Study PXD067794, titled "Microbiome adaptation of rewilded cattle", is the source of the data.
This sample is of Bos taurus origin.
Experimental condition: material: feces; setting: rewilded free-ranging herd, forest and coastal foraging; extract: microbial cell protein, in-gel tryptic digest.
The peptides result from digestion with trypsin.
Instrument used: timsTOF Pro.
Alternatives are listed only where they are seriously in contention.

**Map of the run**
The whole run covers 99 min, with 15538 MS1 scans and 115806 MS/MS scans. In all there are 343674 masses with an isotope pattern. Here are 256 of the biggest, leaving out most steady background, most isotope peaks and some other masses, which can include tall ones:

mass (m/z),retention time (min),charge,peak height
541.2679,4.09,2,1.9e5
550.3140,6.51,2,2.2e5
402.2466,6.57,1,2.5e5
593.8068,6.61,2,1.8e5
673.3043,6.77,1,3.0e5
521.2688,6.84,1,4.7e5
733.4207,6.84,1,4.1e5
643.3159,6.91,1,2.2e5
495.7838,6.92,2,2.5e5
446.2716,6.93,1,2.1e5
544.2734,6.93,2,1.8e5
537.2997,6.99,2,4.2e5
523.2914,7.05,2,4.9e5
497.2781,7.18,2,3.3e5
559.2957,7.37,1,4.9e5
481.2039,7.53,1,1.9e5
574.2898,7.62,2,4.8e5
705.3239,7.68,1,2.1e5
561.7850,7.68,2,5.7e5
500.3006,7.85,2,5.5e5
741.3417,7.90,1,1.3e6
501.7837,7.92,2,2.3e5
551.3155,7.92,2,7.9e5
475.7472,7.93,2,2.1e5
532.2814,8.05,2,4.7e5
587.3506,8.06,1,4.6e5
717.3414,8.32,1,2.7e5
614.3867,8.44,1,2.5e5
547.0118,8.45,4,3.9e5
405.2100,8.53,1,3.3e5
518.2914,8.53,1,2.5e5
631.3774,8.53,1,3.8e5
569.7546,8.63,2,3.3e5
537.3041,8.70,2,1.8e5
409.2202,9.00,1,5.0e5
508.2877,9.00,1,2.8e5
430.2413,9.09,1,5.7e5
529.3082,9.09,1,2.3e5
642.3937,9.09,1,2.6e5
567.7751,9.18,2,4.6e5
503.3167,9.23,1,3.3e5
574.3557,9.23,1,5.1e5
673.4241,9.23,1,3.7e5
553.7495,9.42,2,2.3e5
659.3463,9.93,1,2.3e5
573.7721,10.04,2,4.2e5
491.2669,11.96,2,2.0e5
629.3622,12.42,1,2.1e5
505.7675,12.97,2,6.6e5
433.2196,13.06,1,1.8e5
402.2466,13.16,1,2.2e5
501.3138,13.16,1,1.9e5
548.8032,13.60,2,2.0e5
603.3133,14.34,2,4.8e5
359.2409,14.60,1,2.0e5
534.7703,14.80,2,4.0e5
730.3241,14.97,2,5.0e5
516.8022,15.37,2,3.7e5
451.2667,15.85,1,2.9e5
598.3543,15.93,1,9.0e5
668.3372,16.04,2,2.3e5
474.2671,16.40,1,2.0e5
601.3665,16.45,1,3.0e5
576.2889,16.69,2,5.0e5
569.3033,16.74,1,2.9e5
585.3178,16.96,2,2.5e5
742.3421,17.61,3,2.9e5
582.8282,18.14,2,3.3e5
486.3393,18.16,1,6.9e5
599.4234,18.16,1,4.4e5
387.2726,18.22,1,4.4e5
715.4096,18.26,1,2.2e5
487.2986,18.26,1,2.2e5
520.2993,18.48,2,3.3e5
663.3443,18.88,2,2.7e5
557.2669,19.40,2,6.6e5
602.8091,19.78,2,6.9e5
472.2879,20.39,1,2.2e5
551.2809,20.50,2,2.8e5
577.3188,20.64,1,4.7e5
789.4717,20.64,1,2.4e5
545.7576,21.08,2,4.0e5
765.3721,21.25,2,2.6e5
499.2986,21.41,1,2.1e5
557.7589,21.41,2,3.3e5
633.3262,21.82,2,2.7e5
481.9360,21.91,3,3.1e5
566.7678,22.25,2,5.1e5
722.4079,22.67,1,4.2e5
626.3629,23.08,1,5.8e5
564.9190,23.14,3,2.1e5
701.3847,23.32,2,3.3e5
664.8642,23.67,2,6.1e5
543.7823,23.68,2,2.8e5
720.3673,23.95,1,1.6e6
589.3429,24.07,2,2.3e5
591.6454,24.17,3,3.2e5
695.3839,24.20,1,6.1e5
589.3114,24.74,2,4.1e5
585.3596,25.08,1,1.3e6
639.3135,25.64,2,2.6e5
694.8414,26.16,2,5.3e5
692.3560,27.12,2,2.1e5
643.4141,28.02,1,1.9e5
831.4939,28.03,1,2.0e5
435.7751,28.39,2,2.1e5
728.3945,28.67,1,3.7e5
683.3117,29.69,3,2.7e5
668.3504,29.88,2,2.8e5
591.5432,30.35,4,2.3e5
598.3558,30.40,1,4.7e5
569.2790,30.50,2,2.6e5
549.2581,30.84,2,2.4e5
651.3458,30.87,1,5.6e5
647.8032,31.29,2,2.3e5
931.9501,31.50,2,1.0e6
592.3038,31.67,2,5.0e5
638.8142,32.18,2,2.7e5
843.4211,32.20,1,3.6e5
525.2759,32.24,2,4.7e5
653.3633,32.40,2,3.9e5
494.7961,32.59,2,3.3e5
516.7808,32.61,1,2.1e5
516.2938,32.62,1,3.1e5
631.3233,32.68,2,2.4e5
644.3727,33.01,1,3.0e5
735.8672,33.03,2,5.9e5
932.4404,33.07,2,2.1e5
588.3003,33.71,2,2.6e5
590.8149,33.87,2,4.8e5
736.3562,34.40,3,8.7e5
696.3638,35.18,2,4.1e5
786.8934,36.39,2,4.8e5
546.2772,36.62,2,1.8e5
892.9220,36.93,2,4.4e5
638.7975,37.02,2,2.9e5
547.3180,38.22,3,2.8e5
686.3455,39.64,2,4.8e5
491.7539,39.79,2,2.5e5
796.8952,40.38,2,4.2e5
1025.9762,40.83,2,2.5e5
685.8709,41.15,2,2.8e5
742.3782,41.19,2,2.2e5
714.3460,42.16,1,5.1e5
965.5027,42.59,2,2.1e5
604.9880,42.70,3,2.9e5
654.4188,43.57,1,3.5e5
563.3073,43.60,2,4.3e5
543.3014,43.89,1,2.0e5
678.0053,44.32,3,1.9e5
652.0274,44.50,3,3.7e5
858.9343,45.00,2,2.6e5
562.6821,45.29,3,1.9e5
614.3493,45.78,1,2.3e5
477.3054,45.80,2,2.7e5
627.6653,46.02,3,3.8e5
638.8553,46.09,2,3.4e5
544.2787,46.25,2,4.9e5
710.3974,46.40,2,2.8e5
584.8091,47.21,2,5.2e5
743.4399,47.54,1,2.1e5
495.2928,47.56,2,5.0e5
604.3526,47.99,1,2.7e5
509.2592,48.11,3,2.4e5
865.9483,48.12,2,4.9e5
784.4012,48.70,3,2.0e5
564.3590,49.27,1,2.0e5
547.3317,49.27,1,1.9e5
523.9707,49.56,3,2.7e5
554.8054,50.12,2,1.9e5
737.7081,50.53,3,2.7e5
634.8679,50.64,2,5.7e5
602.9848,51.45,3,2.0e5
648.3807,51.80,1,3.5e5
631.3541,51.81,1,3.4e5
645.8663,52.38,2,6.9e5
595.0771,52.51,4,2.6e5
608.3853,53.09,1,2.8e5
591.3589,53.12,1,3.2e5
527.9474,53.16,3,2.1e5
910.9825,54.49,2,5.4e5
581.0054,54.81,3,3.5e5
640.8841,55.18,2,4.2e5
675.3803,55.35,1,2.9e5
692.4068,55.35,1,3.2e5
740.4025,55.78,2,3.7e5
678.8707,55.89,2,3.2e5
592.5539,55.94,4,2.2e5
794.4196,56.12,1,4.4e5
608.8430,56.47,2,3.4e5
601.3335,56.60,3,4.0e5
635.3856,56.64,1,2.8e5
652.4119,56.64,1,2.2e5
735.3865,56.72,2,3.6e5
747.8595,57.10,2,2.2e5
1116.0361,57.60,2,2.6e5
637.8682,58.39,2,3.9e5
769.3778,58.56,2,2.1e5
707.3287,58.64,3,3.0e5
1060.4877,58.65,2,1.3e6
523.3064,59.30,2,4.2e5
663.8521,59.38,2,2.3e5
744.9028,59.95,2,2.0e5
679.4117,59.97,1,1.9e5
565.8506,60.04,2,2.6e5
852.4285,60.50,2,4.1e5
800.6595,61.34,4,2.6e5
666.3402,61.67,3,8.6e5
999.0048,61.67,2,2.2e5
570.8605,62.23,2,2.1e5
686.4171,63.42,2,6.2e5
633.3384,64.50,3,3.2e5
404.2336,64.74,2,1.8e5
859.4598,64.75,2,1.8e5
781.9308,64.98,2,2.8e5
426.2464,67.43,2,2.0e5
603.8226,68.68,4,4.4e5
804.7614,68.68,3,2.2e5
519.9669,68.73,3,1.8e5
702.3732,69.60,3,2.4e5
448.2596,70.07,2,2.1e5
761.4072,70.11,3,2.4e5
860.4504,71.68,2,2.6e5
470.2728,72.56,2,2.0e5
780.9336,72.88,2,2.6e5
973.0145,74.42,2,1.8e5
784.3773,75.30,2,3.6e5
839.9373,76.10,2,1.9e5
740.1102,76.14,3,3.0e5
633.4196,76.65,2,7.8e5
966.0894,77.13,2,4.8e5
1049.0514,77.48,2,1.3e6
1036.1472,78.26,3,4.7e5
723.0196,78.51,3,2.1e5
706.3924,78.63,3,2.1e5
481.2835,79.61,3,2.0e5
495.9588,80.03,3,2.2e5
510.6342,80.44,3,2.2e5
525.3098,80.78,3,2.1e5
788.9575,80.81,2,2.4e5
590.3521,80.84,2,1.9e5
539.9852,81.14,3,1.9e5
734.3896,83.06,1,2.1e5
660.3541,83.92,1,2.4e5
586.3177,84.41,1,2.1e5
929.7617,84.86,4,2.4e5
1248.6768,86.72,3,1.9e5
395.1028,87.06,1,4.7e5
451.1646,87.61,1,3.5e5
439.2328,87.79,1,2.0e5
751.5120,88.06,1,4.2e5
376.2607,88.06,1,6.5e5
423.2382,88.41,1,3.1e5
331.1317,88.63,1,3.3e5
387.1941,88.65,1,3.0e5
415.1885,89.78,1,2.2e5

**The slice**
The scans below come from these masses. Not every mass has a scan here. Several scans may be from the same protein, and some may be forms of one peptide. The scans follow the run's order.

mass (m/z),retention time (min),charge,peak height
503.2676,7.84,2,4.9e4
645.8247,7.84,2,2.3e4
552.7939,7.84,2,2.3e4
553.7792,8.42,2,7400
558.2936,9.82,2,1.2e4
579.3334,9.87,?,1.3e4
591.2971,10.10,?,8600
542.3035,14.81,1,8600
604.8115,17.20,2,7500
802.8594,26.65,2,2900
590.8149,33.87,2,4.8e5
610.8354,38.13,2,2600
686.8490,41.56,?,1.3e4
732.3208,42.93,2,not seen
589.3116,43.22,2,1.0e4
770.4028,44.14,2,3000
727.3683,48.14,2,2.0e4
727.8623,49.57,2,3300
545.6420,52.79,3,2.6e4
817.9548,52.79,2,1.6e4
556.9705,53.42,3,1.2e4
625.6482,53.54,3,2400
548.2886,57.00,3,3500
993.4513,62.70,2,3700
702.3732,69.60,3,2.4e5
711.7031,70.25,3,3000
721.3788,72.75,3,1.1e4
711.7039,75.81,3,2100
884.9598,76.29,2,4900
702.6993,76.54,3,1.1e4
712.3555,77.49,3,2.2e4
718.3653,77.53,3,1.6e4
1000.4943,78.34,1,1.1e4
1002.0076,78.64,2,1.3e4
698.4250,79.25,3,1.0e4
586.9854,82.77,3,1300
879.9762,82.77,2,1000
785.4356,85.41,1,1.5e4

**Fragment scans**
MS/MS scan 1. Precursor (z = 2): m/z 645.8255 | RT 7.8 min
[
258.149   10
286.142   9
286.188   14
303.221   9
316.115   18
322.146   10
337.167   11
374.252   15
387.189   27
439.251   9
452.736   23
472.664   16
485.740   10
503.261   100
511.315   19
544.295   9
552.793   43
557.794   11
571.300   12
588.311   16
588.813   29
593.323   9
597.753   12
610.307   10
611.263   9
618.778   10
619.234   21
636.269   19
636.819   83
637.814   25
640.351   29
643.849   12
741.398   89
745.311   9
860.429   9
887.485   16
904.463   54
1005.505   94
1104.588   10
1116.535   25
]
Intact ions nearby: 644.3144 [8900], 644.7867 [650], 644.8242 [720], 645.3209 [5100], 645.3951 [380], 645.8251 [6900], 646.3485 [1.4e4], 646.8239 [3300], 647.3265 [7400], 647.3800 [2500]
Match: DAVTYTEHAKR
Reliability: firm
Ions assigned:
ion	m/z
y(3)	374.252
y(4)	511.315
y(5)	640.351
y(6)	741.398
y(7)	904.463
y(7)^2	452.736
y(8)	1005.505
y(8)^2	503.261
y(9)	1104.588
y(9)^2	552.793
y(10)^2	588.311
b(3)	286.142
b(4)	387.189
b(10)	1116.535
y(2)-NH3	286.188
a(3)	258.149
prec-H2O^2	636.819

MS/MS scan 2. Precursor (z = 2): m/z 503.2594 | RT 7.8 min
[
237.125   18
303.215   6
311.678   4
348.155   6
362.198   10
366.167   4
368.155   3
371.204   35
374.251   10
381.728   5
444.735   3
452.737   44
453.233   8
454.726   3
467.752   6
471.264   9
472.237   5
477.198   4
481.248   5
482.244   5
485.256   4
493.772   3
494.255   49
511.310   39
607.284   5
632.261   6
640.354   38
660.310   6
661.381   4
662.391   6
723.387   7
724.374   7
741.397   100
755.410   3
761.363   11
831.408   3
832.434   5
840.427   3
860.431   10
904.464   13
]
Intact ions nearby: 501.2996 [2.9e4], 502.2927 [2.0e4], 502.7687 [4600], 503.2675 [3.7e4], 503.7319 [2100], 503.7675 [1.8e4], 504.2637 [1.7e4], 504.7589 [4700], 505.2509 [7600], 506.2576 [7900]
Compared with scan 1, the neutral mass is about 285.13 Da lighter. The two peak together, so the shorter may have broken off the longer in the ion source. Shared peaks include that scan's y(3), y(4), y(5), y(6), y(7) and y(7)^2. Shifted by that mass: that scan's b(10) to 831.408 (b(7) here).
Match: TYTEHAKR
Reliability: firm
Ions assigned:
ion	m/z
y(2)	303.215
y(3)	374.251
y(4)	511.310
y(5)	640.354
y(6)	741.397
y(6)^2	371.204
y(7)	904.464
y(7)^2	452.737
b(3)	366.167
b(7)	831.408
y(5)-H2O^2	311.678
y(6)-H2O	723.387
y(6)-NH3	724.374
y(6)-H2O^2	362.198
b(3)-H2O	348.155
b(4)-H2O	477.198
a(2)	237.125
prec-H2O^2	494.255
internal-TEH	368.155

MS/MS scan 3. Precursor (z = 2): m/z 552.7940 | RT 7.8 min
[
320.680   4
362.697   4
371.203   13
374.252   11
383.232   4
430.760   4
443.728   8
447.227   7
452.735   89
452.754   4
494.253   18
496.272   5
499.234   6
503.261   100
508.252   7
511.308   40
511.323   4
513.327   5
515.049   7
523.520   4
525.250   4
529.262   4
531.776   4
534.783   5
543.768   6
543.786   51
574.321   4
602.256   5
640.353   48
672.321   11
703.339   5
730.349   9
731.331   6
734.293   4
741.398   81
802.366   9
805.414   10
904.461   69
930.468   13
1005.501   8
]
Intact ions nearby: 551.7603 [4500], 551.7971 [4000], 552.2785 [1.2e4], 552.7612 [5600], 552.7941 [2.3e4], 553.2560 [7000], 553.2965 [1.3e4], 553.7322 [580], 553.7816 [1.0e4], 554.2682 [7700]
Against scan 2, the neutral mass is about 99.07 Da heavier. The two peak together, so the shorter may have broken off the longer in the ion source. Recurring here: that scan's y(3), y(4), y(5), y(6), y(6)^2, y(7) and y(7)^2. Shifted by that mass: that scan's b(7) to 930.468 (b(8) here).
Match: VTYTEHAKR
Reliability: firm
Ions assigned:
ion	m/z
y(3)	374.252
y(4)	511.308
y(5)	640.353
y(5)^2	320.680
y(6)	741.398
y(6)^2	371.203
y(7)	904.461
y(7)^2	452.735
y(8)	1005.501
y(8)^2	503.261
b(6)	731.331
b(7)	802.366
b(8)	930.468
y(7)-H2O^2	443.728
y(8)-H2O^2	494.253
b(4)-H2O	447.227
a(6)	703.339
prec-H2O^2	543.786

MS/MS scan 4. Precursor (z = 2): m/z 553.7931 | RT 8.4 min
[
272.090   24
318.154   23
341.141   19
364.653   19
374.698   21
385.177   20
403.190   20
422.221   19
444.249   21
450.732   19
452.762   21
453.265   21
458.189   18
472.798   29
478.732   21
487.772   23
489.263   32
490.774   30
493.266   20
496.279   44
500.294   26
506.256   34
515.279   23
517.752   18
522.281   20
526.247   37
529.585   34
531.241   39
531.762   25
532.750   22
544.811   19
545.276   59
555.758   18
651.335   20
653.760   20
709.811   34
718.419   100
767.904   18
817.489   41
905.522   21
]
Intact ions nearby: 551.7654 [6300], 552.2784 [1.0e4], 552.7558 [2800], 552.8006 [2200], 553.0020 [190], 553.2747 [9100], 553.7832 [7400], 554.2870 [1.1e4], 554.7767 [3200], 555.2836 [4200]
Match: DSSVSNKITR
Reliability: good
Ions assigned:
ion	m/z
y(6)	718.419
y(7)	817.489
y(8)^2	452.762
y(9)^2	496.279
y(8)-NH3^2	444.249
y(9)-NH3^2	487.772
b(3)-H2O	272.090
b(5)-H2O	458.189
prec-NH3^2	545.276
y(8)^2 13C	453.265

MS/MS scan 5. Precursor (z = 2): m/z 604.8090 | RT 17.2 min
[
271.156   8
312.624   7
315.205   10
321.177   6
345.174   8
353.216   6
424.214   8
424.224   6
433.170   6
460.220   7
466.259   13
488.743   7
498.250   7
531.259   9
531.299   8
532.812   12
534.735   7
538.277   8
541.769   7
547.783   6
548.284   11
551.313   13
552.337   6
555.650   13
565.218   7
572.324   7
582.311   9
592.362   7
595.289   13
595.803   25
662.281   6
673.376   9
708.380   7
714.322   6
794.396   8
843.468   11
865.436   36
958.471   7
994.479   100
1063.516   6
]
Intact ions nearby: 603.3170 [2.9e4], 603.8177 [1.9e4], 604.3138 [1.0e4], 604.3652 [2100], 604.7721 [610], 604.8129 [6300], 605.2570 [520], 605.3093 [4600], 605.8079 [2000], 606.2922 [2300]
Match: TIEASYQTAPK
Reliability: tentative
Ions assigned:
ion	m/z
y(3)	315.205
y(7)	794.396
y(8)	865.436
y(9)	994.479
y(8)-H2O^2	424.224
y(9)-H2O^2	488.743
prec-H2O^2	595.803

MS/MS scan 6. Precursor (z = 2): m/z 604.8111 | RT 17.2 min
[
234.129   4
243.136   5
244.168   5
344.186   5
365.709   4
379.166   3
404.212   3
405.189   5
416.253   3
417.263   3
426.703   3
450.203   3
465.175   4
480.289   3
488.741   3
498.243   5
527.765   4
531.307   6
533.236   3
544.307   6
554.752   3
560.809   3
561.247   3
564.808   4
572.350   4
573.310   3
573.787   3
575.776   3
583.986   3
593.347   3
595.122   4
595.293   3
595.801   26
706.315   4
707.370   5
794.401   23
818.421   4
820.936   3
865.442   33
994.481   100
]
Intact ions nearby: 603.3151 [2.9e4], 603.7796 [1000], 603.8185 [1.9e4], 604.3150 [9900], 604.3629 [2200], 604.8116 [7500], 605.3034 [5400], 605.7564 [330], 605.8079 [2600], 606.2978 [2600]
Match: TIEASYQTAPK
Reliability: firm
Ions assigned:
ion	m/z
y(2)	244.168
y(4)	416.253
y(5)	544.307
y(6)	707.370
y(7)	794.401
y(8)	865.442
y(9)	994.481
b(3)	344.186
y(9)-H2O^2	488.741
prec-H2O^2	595.801

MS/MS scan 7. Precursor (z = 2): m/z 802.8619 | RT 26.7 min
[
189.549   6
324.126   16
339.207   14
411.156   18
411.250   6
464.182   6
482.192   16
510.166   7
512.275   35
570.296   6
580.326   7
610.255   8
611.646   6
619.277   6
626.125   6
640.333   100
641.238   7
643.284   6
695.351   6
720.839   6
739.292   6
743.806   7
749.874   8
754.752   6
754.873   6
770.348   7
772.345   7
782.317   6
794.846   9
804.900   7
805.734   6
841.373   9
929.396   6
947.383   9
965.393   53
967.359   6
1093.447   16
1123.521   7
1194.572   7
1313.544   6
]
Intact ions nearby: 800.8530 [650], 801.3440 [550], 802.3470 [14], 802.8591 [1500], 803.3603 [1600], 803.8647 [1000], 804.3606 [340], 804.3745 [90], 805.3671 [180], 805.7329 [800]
Match: TEAPIQPEEQASASM[+15.9949]
Reliability: firm
Ions assigned:
ion	m/z
y(3)	324.126
y(4)	411.156
y(5)	482.192
y(6)	610.255
y(7)	739.292
y(9)	965.393
y(10)	1093.447
b(5)	512.275
b(6)	640.333
b(10)	1123.521
b(11)	1194.572
y(5)-H2O	464.182
y(9)-H2O	947.383

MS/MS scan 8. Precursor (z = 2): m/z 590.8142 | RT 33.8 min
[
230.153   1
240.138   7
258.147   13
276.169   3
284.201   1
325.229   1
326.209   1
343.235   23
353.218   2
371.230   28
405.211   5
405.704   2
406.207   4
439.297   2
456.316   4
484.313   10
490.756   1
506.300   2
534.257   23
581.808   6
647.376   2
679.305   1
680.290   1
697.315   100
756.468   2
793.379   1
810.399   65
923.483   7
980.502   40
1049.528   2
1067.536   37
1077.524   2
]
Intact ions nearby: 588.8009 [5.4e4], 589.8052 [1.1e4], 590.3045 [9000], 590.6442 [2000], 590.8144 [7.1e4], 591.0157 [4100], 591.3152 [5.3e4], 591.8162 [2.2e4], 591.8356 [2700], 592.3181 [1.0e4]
Match: ISGLIYEETR
Reliability: firm
Ions assigned:
ion	m/z
y(2)	276.169
y(3)	405.211
y(4)	534.257
y(5)	697.315
y(6)	810.399
y(6)^2	405.704
y(7)	923.483
y(8)	980.502
y(8)^2	490.756
y(9)	1067.536
b(3)	258.147
b(4)	371.230
b(5)	484.313
b(6)	647.376
y(5)-H2O	679.305
y(5)-NH3	680.290
y(6)-NH3	793.379
y(9)-H2O	1049.528
b(3)-H2O	240.138
b(4)-H2O	353.218
a(3)	230.153
a(4)	343.235
a(5)	456.316
prec-H2O^2	581.808

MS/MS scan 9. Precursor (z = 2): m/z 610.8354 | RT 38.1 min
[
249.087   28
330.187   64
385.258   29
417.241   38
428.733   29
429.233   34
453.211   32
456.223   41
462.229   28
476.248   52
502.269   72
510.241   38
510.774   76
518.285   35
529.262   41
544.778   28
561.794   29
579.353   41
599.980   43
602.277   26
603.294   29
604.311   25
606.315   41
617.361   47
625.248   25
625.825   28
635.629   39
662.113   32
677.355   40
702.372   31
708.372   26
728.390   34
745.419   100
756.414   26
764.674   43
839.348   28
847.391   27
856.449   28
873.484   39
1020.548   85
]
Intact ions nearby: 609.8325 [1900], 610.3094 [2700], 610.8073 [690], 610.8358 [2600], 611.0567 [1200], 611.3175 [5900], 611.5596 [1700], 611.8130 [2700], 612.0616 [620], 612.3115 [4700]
Match: VTFQQVTLER
Reliability: firm
Ions assigned:
ion	m/z
y(3)	417.241
y(4)	518.285
y(5)	617.361
y(6)	745.419
y(7)	873.484
y(8)	1020.548
y(8)^2	510.774
b(4)	476.248
b(5)	604.311
y(6)-NH3	728.390
y(7)-NH3	856.449
y(7)-NH3^2	428.733
y(8)-NH3^2	502.269
b(3)-H2O	330.187

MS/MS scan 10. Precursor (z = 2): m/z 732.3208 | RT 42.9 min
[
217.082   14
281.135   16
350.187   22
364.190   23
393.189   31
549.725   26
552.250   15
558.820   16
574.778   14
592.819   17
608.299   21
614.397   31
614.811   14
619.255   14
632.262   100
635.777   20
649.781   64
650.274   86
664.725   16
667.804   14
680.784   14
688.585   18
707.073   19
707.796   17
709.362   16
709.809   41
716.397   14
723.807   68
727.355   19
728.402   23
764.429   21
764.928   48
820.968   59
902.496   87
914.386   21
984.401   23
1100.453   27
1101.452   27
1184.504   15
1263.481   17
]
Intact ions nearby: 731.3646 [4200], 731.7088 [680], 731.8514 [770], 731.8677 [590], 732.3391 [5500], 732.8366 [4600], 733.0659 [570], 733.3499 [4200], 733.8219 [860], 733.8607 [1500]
Match: SIYGEKFDDENF
Reliability: fair
Ions assigned:
ion	m/z
y(7)	914.386
y(9)	1100.453
y(10)^2	632.262
b(3)	364.190
b(10)	1184.504
b(11)^2	649.781
prec-NH3^2	723.807
y(9) 13C	1101.452

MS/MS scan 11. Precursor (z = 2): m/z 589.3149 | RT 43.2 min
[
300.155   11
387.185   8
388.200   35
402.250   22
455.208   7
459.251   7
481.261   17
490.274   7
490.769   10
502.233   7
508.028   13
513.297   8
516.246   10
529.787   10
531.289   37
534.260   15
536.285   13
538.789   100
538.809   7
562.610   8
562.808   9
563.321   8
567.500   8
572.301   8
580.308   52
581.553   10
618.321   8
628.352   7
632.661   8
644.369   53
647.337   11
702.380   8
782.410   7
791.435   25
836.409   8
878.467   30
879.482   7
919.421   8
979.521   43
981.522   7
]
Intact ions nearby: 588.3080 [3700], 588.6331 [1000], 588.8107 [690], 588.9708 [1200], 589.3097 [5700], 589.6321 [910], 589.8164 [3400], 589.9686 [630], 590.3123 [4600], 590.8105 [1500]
Match: TPTSFLEGVAR
Reliability: firm
Ions assigned:
ion	m/z
y(4)	402.250
y(5)	531.289
y(6)	644.369
y(7)	791.435
y(8)	878.467
y(9)	979.521
y(10)^2	538.789
b(3)	300.155
b(4)	387.185
b(5)	534.260
b(6)	647.337
y(9)-H2O^2	481.261
y(10)-H2O^2	529.787
b(5)-H2O	516.246
prec-H2O^2	580.308

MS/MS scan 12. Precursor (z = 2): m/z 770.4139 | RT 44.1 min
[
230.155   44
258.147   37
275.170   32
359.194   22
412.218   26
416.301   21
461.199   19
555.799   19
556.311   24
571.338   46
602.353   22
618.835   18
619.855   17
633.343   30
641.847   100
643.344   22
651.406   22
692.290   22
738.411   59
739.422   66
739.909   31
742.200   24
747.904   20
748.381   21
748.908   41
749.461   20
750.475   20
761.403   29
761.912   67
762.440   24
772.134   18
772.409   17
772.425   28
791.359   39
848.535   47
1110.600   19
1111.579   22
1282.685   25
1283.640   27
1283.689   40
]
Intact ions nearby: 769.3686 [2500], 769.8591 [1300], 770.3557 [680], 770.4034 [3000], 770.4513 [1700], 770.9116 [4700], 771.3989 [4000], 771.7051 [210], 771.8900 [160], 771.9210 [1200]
Match: [+57.0215]-TVTAM[+15.9949]DVVYALKR
Reliability: fair
Ions assigned:
ion	m/z
y(3)	416.301
y(6)	749.461
y(7)	848.535
y(9)	1110.600
y(9)^2	555.799
y(11)	1282.685
y(11)^2	641.847
b(2)	258.147
b(3)	359.194
b(6)	692.290
b(7)	791.359
y(11)-NH3^2	633.343
b(4)-H2O	412.218
prec-CH4SO^2	738.411
prec-H2O^2	761.403
prec-NH3^2	761.912

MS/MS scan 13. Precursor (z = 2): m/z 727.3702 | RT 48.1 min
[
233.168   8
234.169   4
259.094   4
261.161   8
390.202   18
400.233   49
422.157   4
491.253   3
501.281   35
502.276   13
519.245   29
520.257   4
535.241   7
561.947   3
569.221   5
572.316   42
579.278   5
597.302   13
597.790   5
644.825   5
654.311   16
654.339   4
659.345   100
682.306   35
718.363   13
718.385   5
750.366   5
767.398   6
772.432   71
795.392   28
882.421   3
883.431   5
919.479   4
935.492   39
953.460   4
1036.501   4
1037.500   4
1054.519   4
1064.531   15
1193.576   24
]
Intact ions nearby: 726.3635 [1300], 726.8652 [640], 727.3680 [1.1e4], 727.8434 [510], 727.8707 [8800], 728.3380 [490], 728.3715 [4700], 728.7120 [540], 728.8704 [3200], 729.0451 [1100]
Match: FLEEYLSATPQR
Reliability: firm
Ions assigned:
ion	m/z
y(3)	400.233
y(4)	501.281
y(5)	572.316
y(6)	659.345
y(7)	772.432
y(8)	935.492
y(9)	1064.531
y(10)	1193.576
y(10)^2	597.302
b(2)	261.161
b(3)	390.202
b(4)	519.245
b(5)	682.306
b(6)	795.392
b(7)	882.421
b(8)	953.460
b(9)	1054.519
y(11)-H2O^2	644.825
b(9)-H2O	1036.501
a(2)	233.168
a(4)	491.253
a(5)	654.311
a(6)	767.398
prec-H2O^2	718.363
internal-EE	259.094
internal-EEY	422.157
internal-LEEY	535.241
b(9)-H2O 13C	1037.500

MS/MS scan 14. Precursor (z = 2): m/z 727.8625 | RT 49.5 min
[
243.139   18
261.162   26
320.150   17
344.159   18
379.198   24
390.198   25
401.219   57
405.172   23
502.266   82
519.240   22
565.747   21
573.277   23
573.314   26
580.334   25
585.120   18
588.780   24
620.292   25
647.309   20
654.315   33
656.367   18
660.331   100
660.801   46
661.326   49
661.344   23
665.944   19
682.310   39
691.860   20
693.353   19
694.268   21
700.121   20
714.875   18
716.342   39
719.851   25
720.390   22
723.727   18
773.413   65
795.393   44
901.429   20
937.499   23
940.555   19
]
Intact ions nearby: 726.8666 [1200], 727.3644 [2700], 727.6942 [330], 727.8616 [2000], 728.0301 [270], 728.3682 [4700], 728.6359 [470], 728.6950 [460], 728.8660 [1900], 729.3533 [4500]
Against scan 13, this peptide measures about 0.98 Da heavier. The peaks in common include scan 13's b(2), b(3), b(4), b(5) and b(6). Moved by the same mass: scan 13's y(3) to 401.219, y(4) to 502.266, y(6) to 660.331, y(7) to 773.413.
Match: FLEEYLSATPQ[+0.9840]R
Reliability: good
Ions assigned:
ion	m/z
y(3)	401.219
y(4)	502.266
y(6)	660.331
y(7)	773.413
y(11)^2	654.315
b(2)	261.162
b(3)	390.198
b(4)	519.240
b(5)	682.310
b(6)	795.393
y(10)-H2O^2	588.780

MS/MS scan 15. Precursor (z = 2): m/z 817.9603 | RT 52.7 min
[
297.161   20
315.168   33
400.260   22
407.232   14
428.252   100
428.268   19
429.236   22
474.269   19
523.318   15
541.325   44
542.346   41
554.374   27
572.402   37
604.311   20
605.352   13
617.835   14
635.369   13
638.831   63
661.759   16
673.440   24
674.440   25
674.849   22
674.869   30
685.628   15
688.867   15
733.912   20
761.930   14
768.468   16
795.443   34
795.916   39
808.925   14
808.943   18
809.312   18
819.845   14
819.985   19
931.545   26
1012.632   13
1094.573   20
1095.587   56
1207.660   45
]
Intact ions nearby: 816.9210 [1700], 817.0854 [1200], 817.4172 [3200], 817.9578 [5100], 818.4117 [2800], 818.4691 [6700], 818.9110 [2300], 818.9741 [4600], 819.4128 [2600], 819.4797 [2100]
Match: [+57.0215]-ISGLIYEETRGVLK
Reliability: speculative
Ions assigned:
ion	m/z
y(6)	673.440
y(9)	1094.573
y(10)	1207.660
b(3)	315.168
b(4)	428.252
b(5)	541.325
b(11)^2	638.831
b(3)-H2O	297.161
b(5)-H2O	523.318
prec-H2O^2	808.943

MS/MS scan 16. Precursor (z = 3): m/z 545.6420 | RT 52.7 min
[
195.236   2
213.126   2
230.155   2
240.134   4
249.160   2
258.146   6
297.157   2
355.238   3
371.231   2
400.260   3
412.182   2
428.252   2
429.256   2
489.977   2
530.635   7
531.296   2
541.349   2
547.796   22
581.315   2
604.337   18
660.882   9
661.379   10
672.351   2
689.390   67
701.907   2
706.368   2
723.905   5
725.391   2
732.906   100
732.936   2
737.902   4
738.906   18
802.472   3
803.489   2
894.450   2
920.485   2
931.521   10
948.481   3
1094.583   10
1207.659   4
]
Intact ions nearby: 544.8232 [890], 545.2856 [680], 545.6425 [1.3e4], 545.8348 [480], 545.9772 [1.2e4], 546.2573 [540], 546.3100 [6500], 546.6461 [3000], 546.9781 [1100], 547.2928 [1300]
Match: [+57.0215]-ISGLIYEETRGVLK
Reliability: fair
Ions assigned:
ion	m/z
y(7)	802.472
y(8)	931.521
y(9)	1094.583
y(9)^2	547.796
y(10)	1207.659
y(10)^2	604.337
y(11)^2	660.882
y(12)^2	689.390
y(13)^2	732.906
b(2)	258.146
b(4)	428.252
y(13)-H2O^2	723.905
b(2)-H2O	240.134
b(3)-H2O	297.157
internal-SGLI	371.231
y(11)^2 13C	661.379

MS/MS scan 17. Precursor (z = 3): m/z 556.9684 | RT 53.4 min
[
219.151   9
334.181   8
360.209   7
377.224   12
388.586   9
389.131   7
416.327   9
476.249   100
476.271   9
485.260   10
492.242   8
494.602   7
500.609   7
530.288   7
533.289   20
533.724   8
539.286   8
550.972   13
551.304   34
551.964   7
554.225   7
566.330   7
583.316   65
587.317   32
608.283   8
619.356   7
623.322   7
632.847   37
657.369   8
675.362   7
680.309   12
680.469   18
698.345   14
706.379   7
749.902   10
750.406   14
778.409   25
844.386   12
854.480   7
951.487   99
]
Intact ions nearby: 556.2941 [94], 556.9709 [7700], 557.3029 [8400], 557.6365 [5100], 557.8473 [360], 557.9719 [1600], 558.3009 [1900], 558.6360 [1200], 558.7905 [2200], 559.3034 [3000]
Match: none found

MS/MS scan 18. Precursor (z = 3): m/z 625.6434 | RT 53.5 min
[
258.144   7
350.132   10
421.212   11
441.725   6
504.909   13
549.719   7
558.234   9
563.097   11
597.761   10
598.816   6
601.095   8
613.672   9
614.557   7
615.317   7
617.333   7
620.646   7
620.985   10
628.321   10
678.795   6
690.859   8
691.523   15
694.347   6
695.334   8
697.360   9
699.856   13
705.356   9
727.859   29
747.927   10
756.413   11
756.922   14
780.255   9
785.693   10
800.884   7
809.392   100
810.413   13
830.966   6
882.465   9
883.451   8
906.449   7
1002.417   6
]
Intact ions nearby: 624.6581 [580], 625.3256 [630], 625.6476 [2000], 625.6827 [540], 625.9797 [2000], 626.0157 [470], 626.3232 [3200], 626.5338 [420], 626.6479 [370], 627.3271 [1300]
Match: [+57.0215]-SIYGEKFDDENFILK
Reliability: speculative
Ions assigned:
ion	m/z
y(12)^2	727.859
y(13)^2	809.392
b(2)	258.144
b(7)^2	441.725
y(13)-NH3^2	800.884
internal-YGE	350.132

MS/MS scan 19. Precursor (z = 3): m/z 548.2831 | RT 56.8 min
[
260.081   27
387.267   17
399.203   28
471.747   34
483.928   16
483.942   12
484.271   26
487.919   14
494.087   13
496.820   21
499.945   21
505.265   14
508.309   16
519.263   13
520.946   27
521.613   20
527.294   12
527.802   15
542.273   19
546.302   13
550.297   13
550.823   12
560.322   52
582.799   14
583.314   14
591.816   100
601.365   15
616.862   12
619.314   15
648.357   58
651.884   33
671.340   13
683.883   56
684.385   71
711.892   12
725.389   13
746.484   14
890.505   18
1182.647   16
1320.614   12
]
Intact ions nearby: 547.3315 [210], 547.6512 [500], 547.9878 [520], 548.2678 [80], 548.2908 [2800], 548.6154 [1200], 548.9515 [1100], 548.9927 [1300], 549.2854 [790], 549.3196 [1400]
Match: no confident match

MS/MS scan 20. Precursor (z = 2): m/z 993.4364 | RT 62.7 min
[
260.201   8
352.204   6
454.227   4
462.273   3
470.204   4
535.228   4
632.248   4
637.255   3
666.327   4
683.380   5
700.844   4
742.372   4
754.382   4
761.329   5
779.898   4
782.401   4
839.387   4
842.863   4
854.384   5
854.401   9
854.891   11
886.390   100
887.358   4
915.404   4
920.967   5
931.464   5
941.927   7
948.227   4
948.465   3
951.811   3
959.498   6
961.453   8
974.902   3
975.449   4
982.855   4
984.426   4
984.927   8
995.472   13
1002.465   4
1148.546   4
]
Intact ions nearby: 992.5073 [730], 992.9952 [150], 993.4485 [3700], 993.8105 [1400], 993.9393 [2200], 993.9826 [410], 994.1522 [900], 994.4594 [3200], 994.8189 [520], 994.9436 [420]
Match: unassigned

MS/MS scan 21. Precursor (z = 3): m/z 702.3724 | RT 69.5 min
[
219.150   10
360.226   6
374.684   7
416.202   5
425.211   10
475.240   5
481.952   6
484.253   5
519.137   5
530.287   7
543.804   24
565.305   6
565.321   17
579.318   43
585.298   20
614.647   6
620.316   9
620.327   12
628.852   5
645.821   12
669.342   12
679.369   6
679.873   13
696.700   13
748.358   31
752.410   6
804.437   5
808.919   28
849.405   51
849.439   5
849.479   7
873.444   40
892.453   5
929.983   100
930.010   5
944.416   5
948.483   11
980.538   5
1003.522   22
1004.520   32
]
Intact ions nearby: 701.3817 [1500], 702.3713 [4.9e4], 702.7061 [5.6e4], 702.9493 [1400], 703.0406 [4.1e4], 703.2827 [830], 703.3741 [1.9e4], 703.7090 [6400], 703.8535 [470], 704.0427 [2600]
Match: VFLENVIRDAVTYTEHAK
Reliability: tentative
Alternatives: VFLENVLRDAVTYTEHAK (tentative)
The sequence fits with Ile and with Leu.
Ions assigned, assuming the first:
ion	m/z
y(4)	484.253
y(5)	585.298
y(6)	748.358
y(6)^2	374.684
y(7)	849.405
y(7)^2	425.211
y(8)	948.483
y(11)^2	645.821
y(14)^2	808.919
y(15)^2	873.444
y(16)^2	929.983
y(16)^3	620.327
y(17)^2	1003.522
b(3)	360.226
b(9)^2	543.804
b(10)^2	579.318
b(11)^2	628.852
b(12)^2	679.369
y(7)-H2O^2	416.202
b(13)-NH3^2	752.410
a(2)	219.150
prec-NH3^3	696.700

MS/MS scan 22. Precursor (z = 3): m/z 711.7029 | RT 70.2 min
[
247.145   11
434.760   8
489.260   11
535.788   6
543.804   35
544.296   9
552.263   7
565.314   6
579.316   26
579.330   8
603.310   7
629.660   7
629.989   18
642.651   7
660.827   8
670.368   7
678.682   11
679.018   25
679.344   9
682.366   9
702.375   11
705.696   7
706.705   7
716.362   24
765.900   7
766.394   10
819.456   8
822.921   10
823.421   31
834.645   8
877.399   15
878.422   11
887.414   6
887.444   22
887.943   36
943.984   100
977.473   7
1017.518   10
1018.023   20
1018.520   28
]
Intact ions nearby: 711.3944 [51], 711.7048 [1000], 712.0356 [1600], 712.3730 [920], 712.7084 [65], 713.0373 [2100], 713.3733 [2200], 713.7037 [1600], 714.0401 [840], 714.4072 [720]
Match: VFLENVIRDAVTYT[+27.9949]EHAK
Reliability: speculative
Alternatives: VFLENVIRDAVT[+27.9949]YTEHAK (speculative); VFLENVLRDAVT[+27.9949]YTEHAK (speculative)
Ions assigned, assuming the first:
ion	m/z
y(7)	877.399
y(12)^2	716.362
y(13)^2	765.900
y(14)^2	822.921
y(15)^2	887.444
y(16)^2	943.984
y(16)^3	629.660
y(17)^2	1017.518
y(17)^3	678.682
b(2)	247.145
b(5)	603.310
b(6)	702.375
b(9)^2	543.804
b(10)^2	579.316
y(15)-H2O^2	878.422
b(12)-H2O^2	670.368
prec-H2O^3	705.696
y(17)^3 13C	679.018
y(15)^2 13C	887.943
y(17)^2 13C	1018.023
y(17)^2 13C2	1018.520

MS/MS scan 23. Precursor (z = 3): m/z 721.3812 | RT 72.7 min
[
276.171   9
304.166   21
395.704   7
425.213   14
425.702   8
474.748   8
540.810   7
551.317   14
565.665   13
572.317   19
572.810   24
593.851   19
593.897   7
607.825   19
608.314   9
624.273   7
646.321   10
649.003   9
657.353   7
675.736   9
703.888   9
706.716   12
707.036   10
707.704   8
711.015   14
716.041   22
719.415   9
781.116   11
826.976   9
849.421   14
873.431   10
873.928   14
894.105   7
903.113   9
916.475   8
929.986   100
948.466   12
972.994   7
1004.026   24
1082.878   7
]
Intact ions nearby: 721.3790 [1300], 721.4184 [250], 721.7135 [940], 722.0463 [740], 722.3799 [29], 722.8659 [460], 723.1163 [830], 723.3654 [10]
Match: [+57.0215]-VFLENVIRDAVTYTEHAK
Reliability: speculative
Alternatives: [+57.0215]-VFLENVLRDAVTYTEHAK (speculative)
The sequence fits with Ile and with Leu.
Ions assigned, assuming the first:
ion	m/z
y(7)	849.421
y(7)^2	425.213
y(8)	948.466
y(8)^2	474.748
y(15)^2	873.431
y(16)^2	929.986
b(2)	304.166
b(9)^2	572.317
b(10)^2	607.825
b(11)^2	657.353
b(16)^2	972.994
a(2)	276.171
y(15)^2 13C	873.928

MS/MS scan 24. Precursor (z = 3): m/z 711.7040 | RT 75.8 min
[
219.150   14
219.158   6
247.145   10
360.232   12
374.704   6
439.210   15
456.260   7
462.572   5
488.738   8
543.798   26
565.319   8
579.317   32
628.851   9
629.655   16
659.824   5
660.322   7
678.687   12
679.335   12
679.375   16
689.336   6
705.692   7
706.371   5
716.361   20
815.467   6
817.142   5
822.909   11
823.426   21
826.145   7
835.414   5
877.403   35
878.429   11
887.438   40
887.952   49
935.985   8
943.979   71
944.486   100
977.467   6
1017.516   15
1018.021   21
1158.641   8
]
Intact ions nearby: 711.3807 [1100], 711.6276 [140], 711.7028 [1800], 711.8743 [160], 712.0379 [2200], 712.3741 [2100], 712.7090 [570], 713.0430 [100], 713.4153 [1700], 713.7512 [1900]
Match: VFLENVIRDAVTYT[+27.9949]EHAK
Reliability: tentative
Alternatives: VFLENVLRDAVTYT[+27.9949]EHAK (tentative); VFLENVIRDAVT[+27.9949]YTEHAK (speculative)
Ions assigned, assuming the first:
ion	m/z
y(7)	877.403
y(7)^2	439.210
y(8)^2	488.738
y(11)^2	659.824
y(12)^2	716.361
y(14)^2	822.909
y(15)^2	887.438
y(16)^2	943.979
y(16)^3	629.655
y(17)^2	1017.516
b(2)	247.145
b(3)	360.232
b(7)	815.467
b(9)^2	543.798
b(10)^2	579.317
b(11)^2	628.851
b(12)^2	679.375
y(15)-H2O^2	878.429
a(2)	219.150
prec-H2O^3	705.692
y(11)^2 13C	660.322
y(16)^2 13C	944.486
y(17)^2 13C	1018.021

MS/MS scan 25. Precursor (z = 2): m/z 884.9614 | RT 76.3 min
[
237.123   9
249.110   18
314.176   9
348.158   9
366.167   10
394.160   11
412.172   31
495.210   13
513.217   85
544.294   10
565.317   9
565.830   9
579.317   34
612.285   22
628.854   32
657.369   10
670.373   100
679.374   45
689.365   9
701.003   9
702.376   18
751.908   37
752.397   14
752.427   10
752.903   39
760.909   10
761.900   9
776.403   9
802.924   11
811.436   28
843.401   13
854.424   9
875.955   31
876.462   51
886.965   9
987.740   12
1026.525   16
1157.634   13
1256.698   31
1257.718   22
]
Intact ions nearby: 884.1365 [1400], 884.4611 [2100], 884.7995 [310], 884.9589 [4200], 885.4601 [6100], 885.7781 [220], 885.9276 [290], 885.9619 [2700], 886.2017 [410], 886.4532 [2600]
Match: VFLENVIRDAVTYTE
Reliability: tentative
Alternatives: VFLENVLRDAVTYTE (tentative)
The sequence fits with Ile and with Leu.
Ions assigned, assuming the first:
ion	m/z
y(2)	249.110
y(3)	412.172
y(4)	513.217
y(5)	612.285
y(13)^2	761.900
b(6)	702.376
b(10)	1157.634
b(10)^2	579.317
b(11)	1256.698
b(11)^2	628.854
b(12)^2	679.374
b(13)^2	760.909
b(14)^2	811.436
y(3)-H2O	394.160
y(4)-H2O	495.210
b(12)-H2O^2	670.373
b(13)-H2O^2	751.908
b(13)-NH3^2	752.397
b(14)-NH3^2	802.924
prec-H2O^2	875.955
prec-NH3^2	876.462
internal-TYT-H2O	348.158
internal-TYT	366.167

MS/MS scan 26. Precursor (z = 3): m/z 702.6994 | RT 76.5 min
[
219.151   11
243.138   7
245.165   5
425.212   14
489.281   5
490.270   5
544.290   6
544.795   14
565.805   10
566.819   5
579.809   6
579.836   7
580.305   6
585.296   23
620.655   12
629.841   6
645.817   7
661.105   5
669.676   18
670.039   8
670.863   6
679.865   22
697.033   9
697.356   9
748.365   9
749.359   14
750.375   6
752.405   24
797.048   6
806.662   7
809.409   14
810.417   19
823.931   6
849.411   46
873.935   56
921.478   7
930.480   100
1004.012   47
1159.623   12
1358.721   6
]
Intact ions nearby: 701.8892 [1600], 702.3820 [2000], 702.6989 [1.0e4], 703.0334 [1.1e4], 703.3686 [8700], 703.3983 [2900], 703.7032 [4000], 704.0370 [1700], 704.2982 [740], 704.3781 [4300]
Match: VFLENVNRDAVTYTEHAK
Reliability: good
Ions assigned:
ion	m/z
y(5)	585.296
y(6)	748.365
y(7)	849.411
y(7)^2	425.212
y(11)^2	645.817
y(14)^2	809.409
y(15)^2	873.935
y(16)^2	930.480
y(16)^3	620.655
y(17)^2	1004.012
y(17)^3	669.676
b(4)	489.281
b(9)^2	544.290
b(10)^2	579.809
b(12)	1358.721
b(12)^2	679.865
y(16)-H2O^2	921.478
b(12)-H2O^2	670.863
b(13)-H2O^2	752.405
a(2)	219.151
prec-NH3^3	697.033
internal-LE	243.138

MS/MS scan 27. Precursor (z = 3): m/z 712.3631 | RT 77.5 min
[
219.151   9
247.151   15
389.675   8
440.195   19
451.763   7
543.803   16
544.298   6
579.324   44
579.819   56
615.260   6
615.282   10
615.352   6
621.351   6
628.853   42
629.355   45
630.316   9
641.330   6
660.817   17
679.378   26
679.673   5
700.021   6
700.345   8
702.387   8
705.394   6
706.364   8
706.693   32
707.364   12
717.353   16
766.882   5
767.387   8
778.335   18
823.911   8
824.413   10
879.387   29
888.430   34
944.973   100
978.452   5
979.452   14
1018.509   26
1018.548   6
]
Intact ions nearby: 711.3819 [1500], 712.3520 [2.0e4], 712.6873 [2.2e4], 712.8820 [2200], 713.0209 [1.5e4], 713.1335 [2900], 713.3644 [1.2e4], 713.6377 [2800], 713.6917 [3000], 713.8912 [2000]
Match: VFLENVIRDAVTYMEHAK
Reliability: good
Ions assigned:
ion	m/z
y(5)	615.282
y(6)	778.335
y(6)^2	389.675
y(7)	879.387
y(7)^2	440.195
y(8)	978.452
y(11)^2	660.817
y(12)^2	717.353
y(13)^2	766.882
y(14)^2	823.911
y(15)^2	888.430
y(16)^2	944.973
y(16)^3	630.316
y(17)^2	1018.509
b(6)	702.387
b(9)^2	543.803
b(10)^2	579.324
b(11)^2	628.853
b(12)^2	679.378
a(2)	219.151
prec-H2O^3	706.364
prec-NH3^3	706.693
b(11)^2 13C	629.355
y(13)^2 13C	767.387
y(14)^2 13C	824.413

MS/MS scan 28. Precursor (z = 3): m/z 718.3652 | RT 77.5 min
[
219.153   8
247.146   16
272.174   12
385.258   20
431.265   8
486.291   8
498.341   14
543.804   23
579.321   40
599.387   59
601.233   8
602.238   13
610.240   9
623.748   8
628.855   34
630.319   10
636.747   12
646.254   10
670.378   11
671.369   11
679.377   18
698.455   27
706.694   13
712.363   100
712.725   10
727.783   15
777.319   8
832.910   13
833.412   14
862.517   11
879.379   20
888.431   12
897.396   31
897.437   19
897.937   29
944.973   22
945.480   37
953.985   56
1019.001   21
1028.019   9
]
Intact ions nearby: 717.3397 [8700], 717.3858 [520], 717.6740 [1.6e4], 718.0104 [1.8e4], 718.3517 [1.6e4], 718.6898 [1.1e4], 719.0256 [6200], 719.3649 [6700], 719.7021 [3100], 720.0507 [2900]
Match: VFLENVIRDAVTYM[+15.9949]EHAK with an M+2 precursor
Reliability: speculative
Ions assigned:
ion	m/z
b(2)	247.146
b(8)^2	486.291
b(9)^2	543.804
b(10)^2	579.321
b(11)^2	628.855
b(12)^2	679.377
y(6)-NH3	777.319
b(12)-H2O^2	670.378
a(2)	219.153

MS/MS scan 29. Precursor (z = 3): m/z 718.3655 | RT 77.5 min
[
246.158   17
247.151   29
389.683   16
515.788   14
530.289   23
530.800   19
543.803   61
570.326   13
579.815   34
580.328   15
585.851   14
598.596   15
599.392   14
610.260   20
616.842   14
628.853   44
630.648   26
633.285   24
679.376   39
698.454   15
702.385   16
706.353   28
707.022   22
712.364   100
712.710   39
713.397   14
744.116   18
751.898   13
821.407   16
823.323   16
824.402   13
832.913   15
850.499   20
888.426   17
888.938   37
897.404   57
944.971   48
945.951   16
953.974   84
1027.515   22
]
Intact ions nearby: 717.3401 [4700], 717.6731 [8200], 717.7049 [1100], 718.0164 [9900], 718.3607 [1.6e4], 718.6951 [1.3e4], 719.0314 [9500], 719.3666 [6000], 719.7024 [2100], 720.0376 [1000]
Match: unidentified

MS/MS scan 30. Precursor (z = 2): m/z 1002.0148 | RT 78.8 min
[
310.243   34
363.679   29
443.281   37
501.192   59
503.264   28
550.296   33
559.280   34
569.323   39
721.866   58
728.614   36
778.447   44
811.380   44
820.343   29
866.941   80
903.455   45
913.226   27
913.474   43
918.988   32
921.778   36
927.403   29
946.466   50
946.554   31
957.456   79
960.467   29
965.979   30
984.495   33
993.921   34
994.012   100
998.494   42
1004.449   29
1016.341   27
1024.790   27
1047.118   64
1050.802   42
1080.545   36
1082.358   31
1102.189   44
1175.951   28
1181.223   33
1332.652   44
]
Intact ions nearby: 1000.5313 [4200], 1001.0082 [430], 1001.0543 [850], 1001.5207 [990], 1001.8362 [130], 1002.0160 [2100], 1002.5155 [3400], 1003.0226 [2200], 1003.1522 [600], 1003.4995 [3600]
Match: [+57.0215]-VNPTVFFDIAVDGEPLGR
Reliability: tentative
Ions assigned:
ion	m/z
y(9)	913.474
y(16)^2	866.941
b(5)-H2O	550.296

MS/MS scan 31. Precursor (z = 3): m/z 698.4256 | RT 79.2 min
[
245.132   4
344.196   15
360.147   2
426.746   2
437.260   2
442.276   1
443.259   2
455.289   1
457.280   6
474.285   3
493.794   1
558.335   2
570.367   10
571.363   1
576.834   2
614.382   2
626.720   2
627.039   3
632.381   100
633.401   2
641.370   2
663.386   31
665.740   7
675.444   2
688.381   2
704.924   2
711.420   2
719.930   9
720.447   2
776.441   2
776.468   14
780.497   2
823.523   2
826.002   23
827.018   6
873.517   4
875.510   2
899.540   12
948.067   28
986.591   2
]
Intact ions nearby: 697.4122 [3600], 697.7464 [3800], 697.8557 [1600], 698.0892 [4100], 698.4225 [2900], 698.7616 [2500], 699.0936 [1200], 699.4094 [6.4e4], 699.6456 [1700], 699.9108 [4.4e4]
Match: VVPFVLLPLEIGKVDVEVK
Reliability: firm
Ions assigned:
ion	m/z
y(4)	474.285
y(6)	688.381
y(8)	873.517
y(8)^2	437.260
y(9)	986.591
y(9)^2	493.794
y(12)^2	663.386
y(13)^2	719.930
y(14)^2	776.468
y(15)^2	826.002
y(16)^2	899.540
y(17)^2	948.067
y(17)^3	632.381
b(4)	443.259
y(13)-NH3^2	711.420
internal-VPF	344.196
internal-PFVL	457.280
internal-PFVLL	570.367

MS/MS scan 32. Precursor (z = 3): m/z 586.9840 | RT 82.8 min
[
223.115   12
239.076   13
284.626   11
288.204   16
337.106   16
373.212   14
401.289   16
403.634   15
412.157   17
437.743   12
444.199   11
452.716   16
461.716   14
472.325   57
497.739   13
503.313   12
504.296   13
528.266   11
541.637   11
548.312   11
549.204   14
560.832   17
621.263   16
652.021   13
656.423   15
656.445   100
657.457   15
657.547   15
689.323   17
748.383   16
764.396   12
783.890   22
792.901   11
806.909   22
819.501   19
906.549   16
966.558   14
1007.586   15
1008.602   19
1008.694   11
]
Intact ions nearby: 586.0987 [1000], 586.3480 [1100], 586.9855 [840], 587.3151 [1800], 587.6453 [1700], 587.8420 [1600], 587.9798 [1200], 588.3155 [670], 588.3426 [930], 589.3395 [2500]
Match: TTFAM[+15.9949]AITSYALALIR
Reliability: firm
Ions assigned:
ion	m/z
y(2)	288.204
y(3)	401.289
y(4)	472.325
y(6)	656.445
y(7)	819.501
y(8)	906.549
y(9)	1007.586
y(9)^2	504.296
y(10)^2	560.832
b(6)-H2O	621.263

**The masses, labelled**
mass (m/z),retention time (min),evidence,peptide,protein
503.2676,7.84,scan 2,TYTEHAKR,Histone H4 (P62803)
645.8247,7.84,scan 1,DAVTYTEHAKR,Histone H4 (P62803)
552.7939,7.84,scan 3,VTYTEHAKR,Histone H4 (P62803)
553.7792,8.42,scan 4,DSSVSNKITR,Complement C3 (E1B805)
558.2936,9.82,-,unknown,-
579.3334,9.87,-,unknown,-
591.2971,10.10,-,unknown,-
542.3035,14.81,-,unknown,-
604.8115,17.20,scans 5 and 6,TIEASYQTAPK,Complement C3 (E1B805)
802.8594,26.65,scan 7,TEAPIQPEEQASASM[+15.9949],Complement C3 (E1B805)
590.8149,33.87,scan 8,ISGLIYEETR,Histone H4 (P62803)
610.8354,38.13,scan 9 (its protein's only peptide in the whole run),VTFQQVTLER,Ig-like domain-containing protein (G5E5N4) (rests on one peptide)
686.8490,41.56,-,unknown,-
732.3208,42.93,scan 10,SIYGEKFDDENF (uncertain),"PPIA, if the peptide is right"
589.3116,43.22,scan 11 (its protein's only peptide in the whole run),TPTSFLEGVAR,NDUFA11 (rests on one peptide)
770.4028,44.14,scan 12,[+57.0215]-TVTAM[+15.9949]DVVYALKR (uncertain),"Histone H4 (P62803), if the peptide is right"
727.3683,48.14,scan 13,FLEEYLSATPQR,DAD1
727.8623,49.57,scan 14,FLEEYLSATPQ[+0.9840]R,DAD1
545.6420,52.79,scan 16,[+57.0215]-ISGLIYEETRGVLK (uncertain),"Histone H4 (P62803), if the peptide is right"
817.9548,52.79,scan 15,[+57.0215]-ISGLIYEETRGVLK (only a guess),"Histone H4 (P62803), if the peptide is right"
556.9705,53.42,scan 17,unknown,-
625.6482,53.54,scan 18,[+57.0215]-SIYGEKFDDENFILK (only a guess),"PPIA, if the peptide is right"
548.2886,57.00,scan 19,unknown,-
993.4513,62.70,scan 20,unknown,-
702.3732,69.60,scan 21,VFLENVIRDAVTYTEHAK (I or L uncertain),Histone H4 (P62803)
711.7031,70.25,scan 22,VFLENVIRDAVTYT[+27.9949]EHAK (site uncertain),Histone H4 (P62803)
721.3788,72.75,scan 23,[+57.0215]-VFLENVIRDAVTYTEHAK (only a guess),"Histone H4 (P62803), if the peptide is right"
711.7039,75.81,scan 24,VFLENVIRDAVTYT[+27.9949]EHAK (site uncertain),Histone H4 (P62803)
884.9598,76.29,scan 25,VFLENVIRDAVTYTE (I or L uncertain),Histone H4 (P62803)
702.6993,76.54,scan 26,VFLENVNRDAVTYTEHAK,a variant or close relative of Histone H4 (P62803)
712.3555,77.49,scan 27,VFLENVIRDAVTYMEHAK,a variant or close relative of Histone H4 (P62803)
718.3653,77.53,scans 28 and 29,VFLENVIRDAVTYM[+15.9949]EHAK with an M+2 precursor (only a guess),"a variant or close relative of Histone H4 (P62803), if the peptide is right"
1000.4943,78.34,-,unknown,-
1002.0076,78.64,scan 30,[+57.0215]-VNPTVFFDIAVDGEPLGR (only a guess),"PPIA, if the peptide is right"
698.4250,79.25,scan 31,VVPFVLLPLEIGKVDVEVK,Complement C3 (E1B805)
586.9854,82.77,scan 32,TTFAM[+15.9949]AITSYALALIR,Complement C3 (E1B805)
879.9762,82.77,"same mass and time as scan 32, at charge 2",TTFAM[+15.9949]AITSYALALIR,Complement C3 (E1B805)
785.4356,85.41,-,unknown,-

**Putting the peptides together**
- Scans 1, 2, 3, 8, 21, 22, 24, 25, 26 and 27: 8 peptides of Histone H4 (P62803) or of its close relatives. Scans 12, 15, 16, 23 and 28 may belong here too.
- Scans 4, 6, 7, 31 and 32: 5 peptides of Complement C3 (LOC528040, E1B805). These scans cover residues 210-220, 425-439, 478-487, 897-915 and 1182-1197 of its 1662 residues. Scan 5 may belong here too.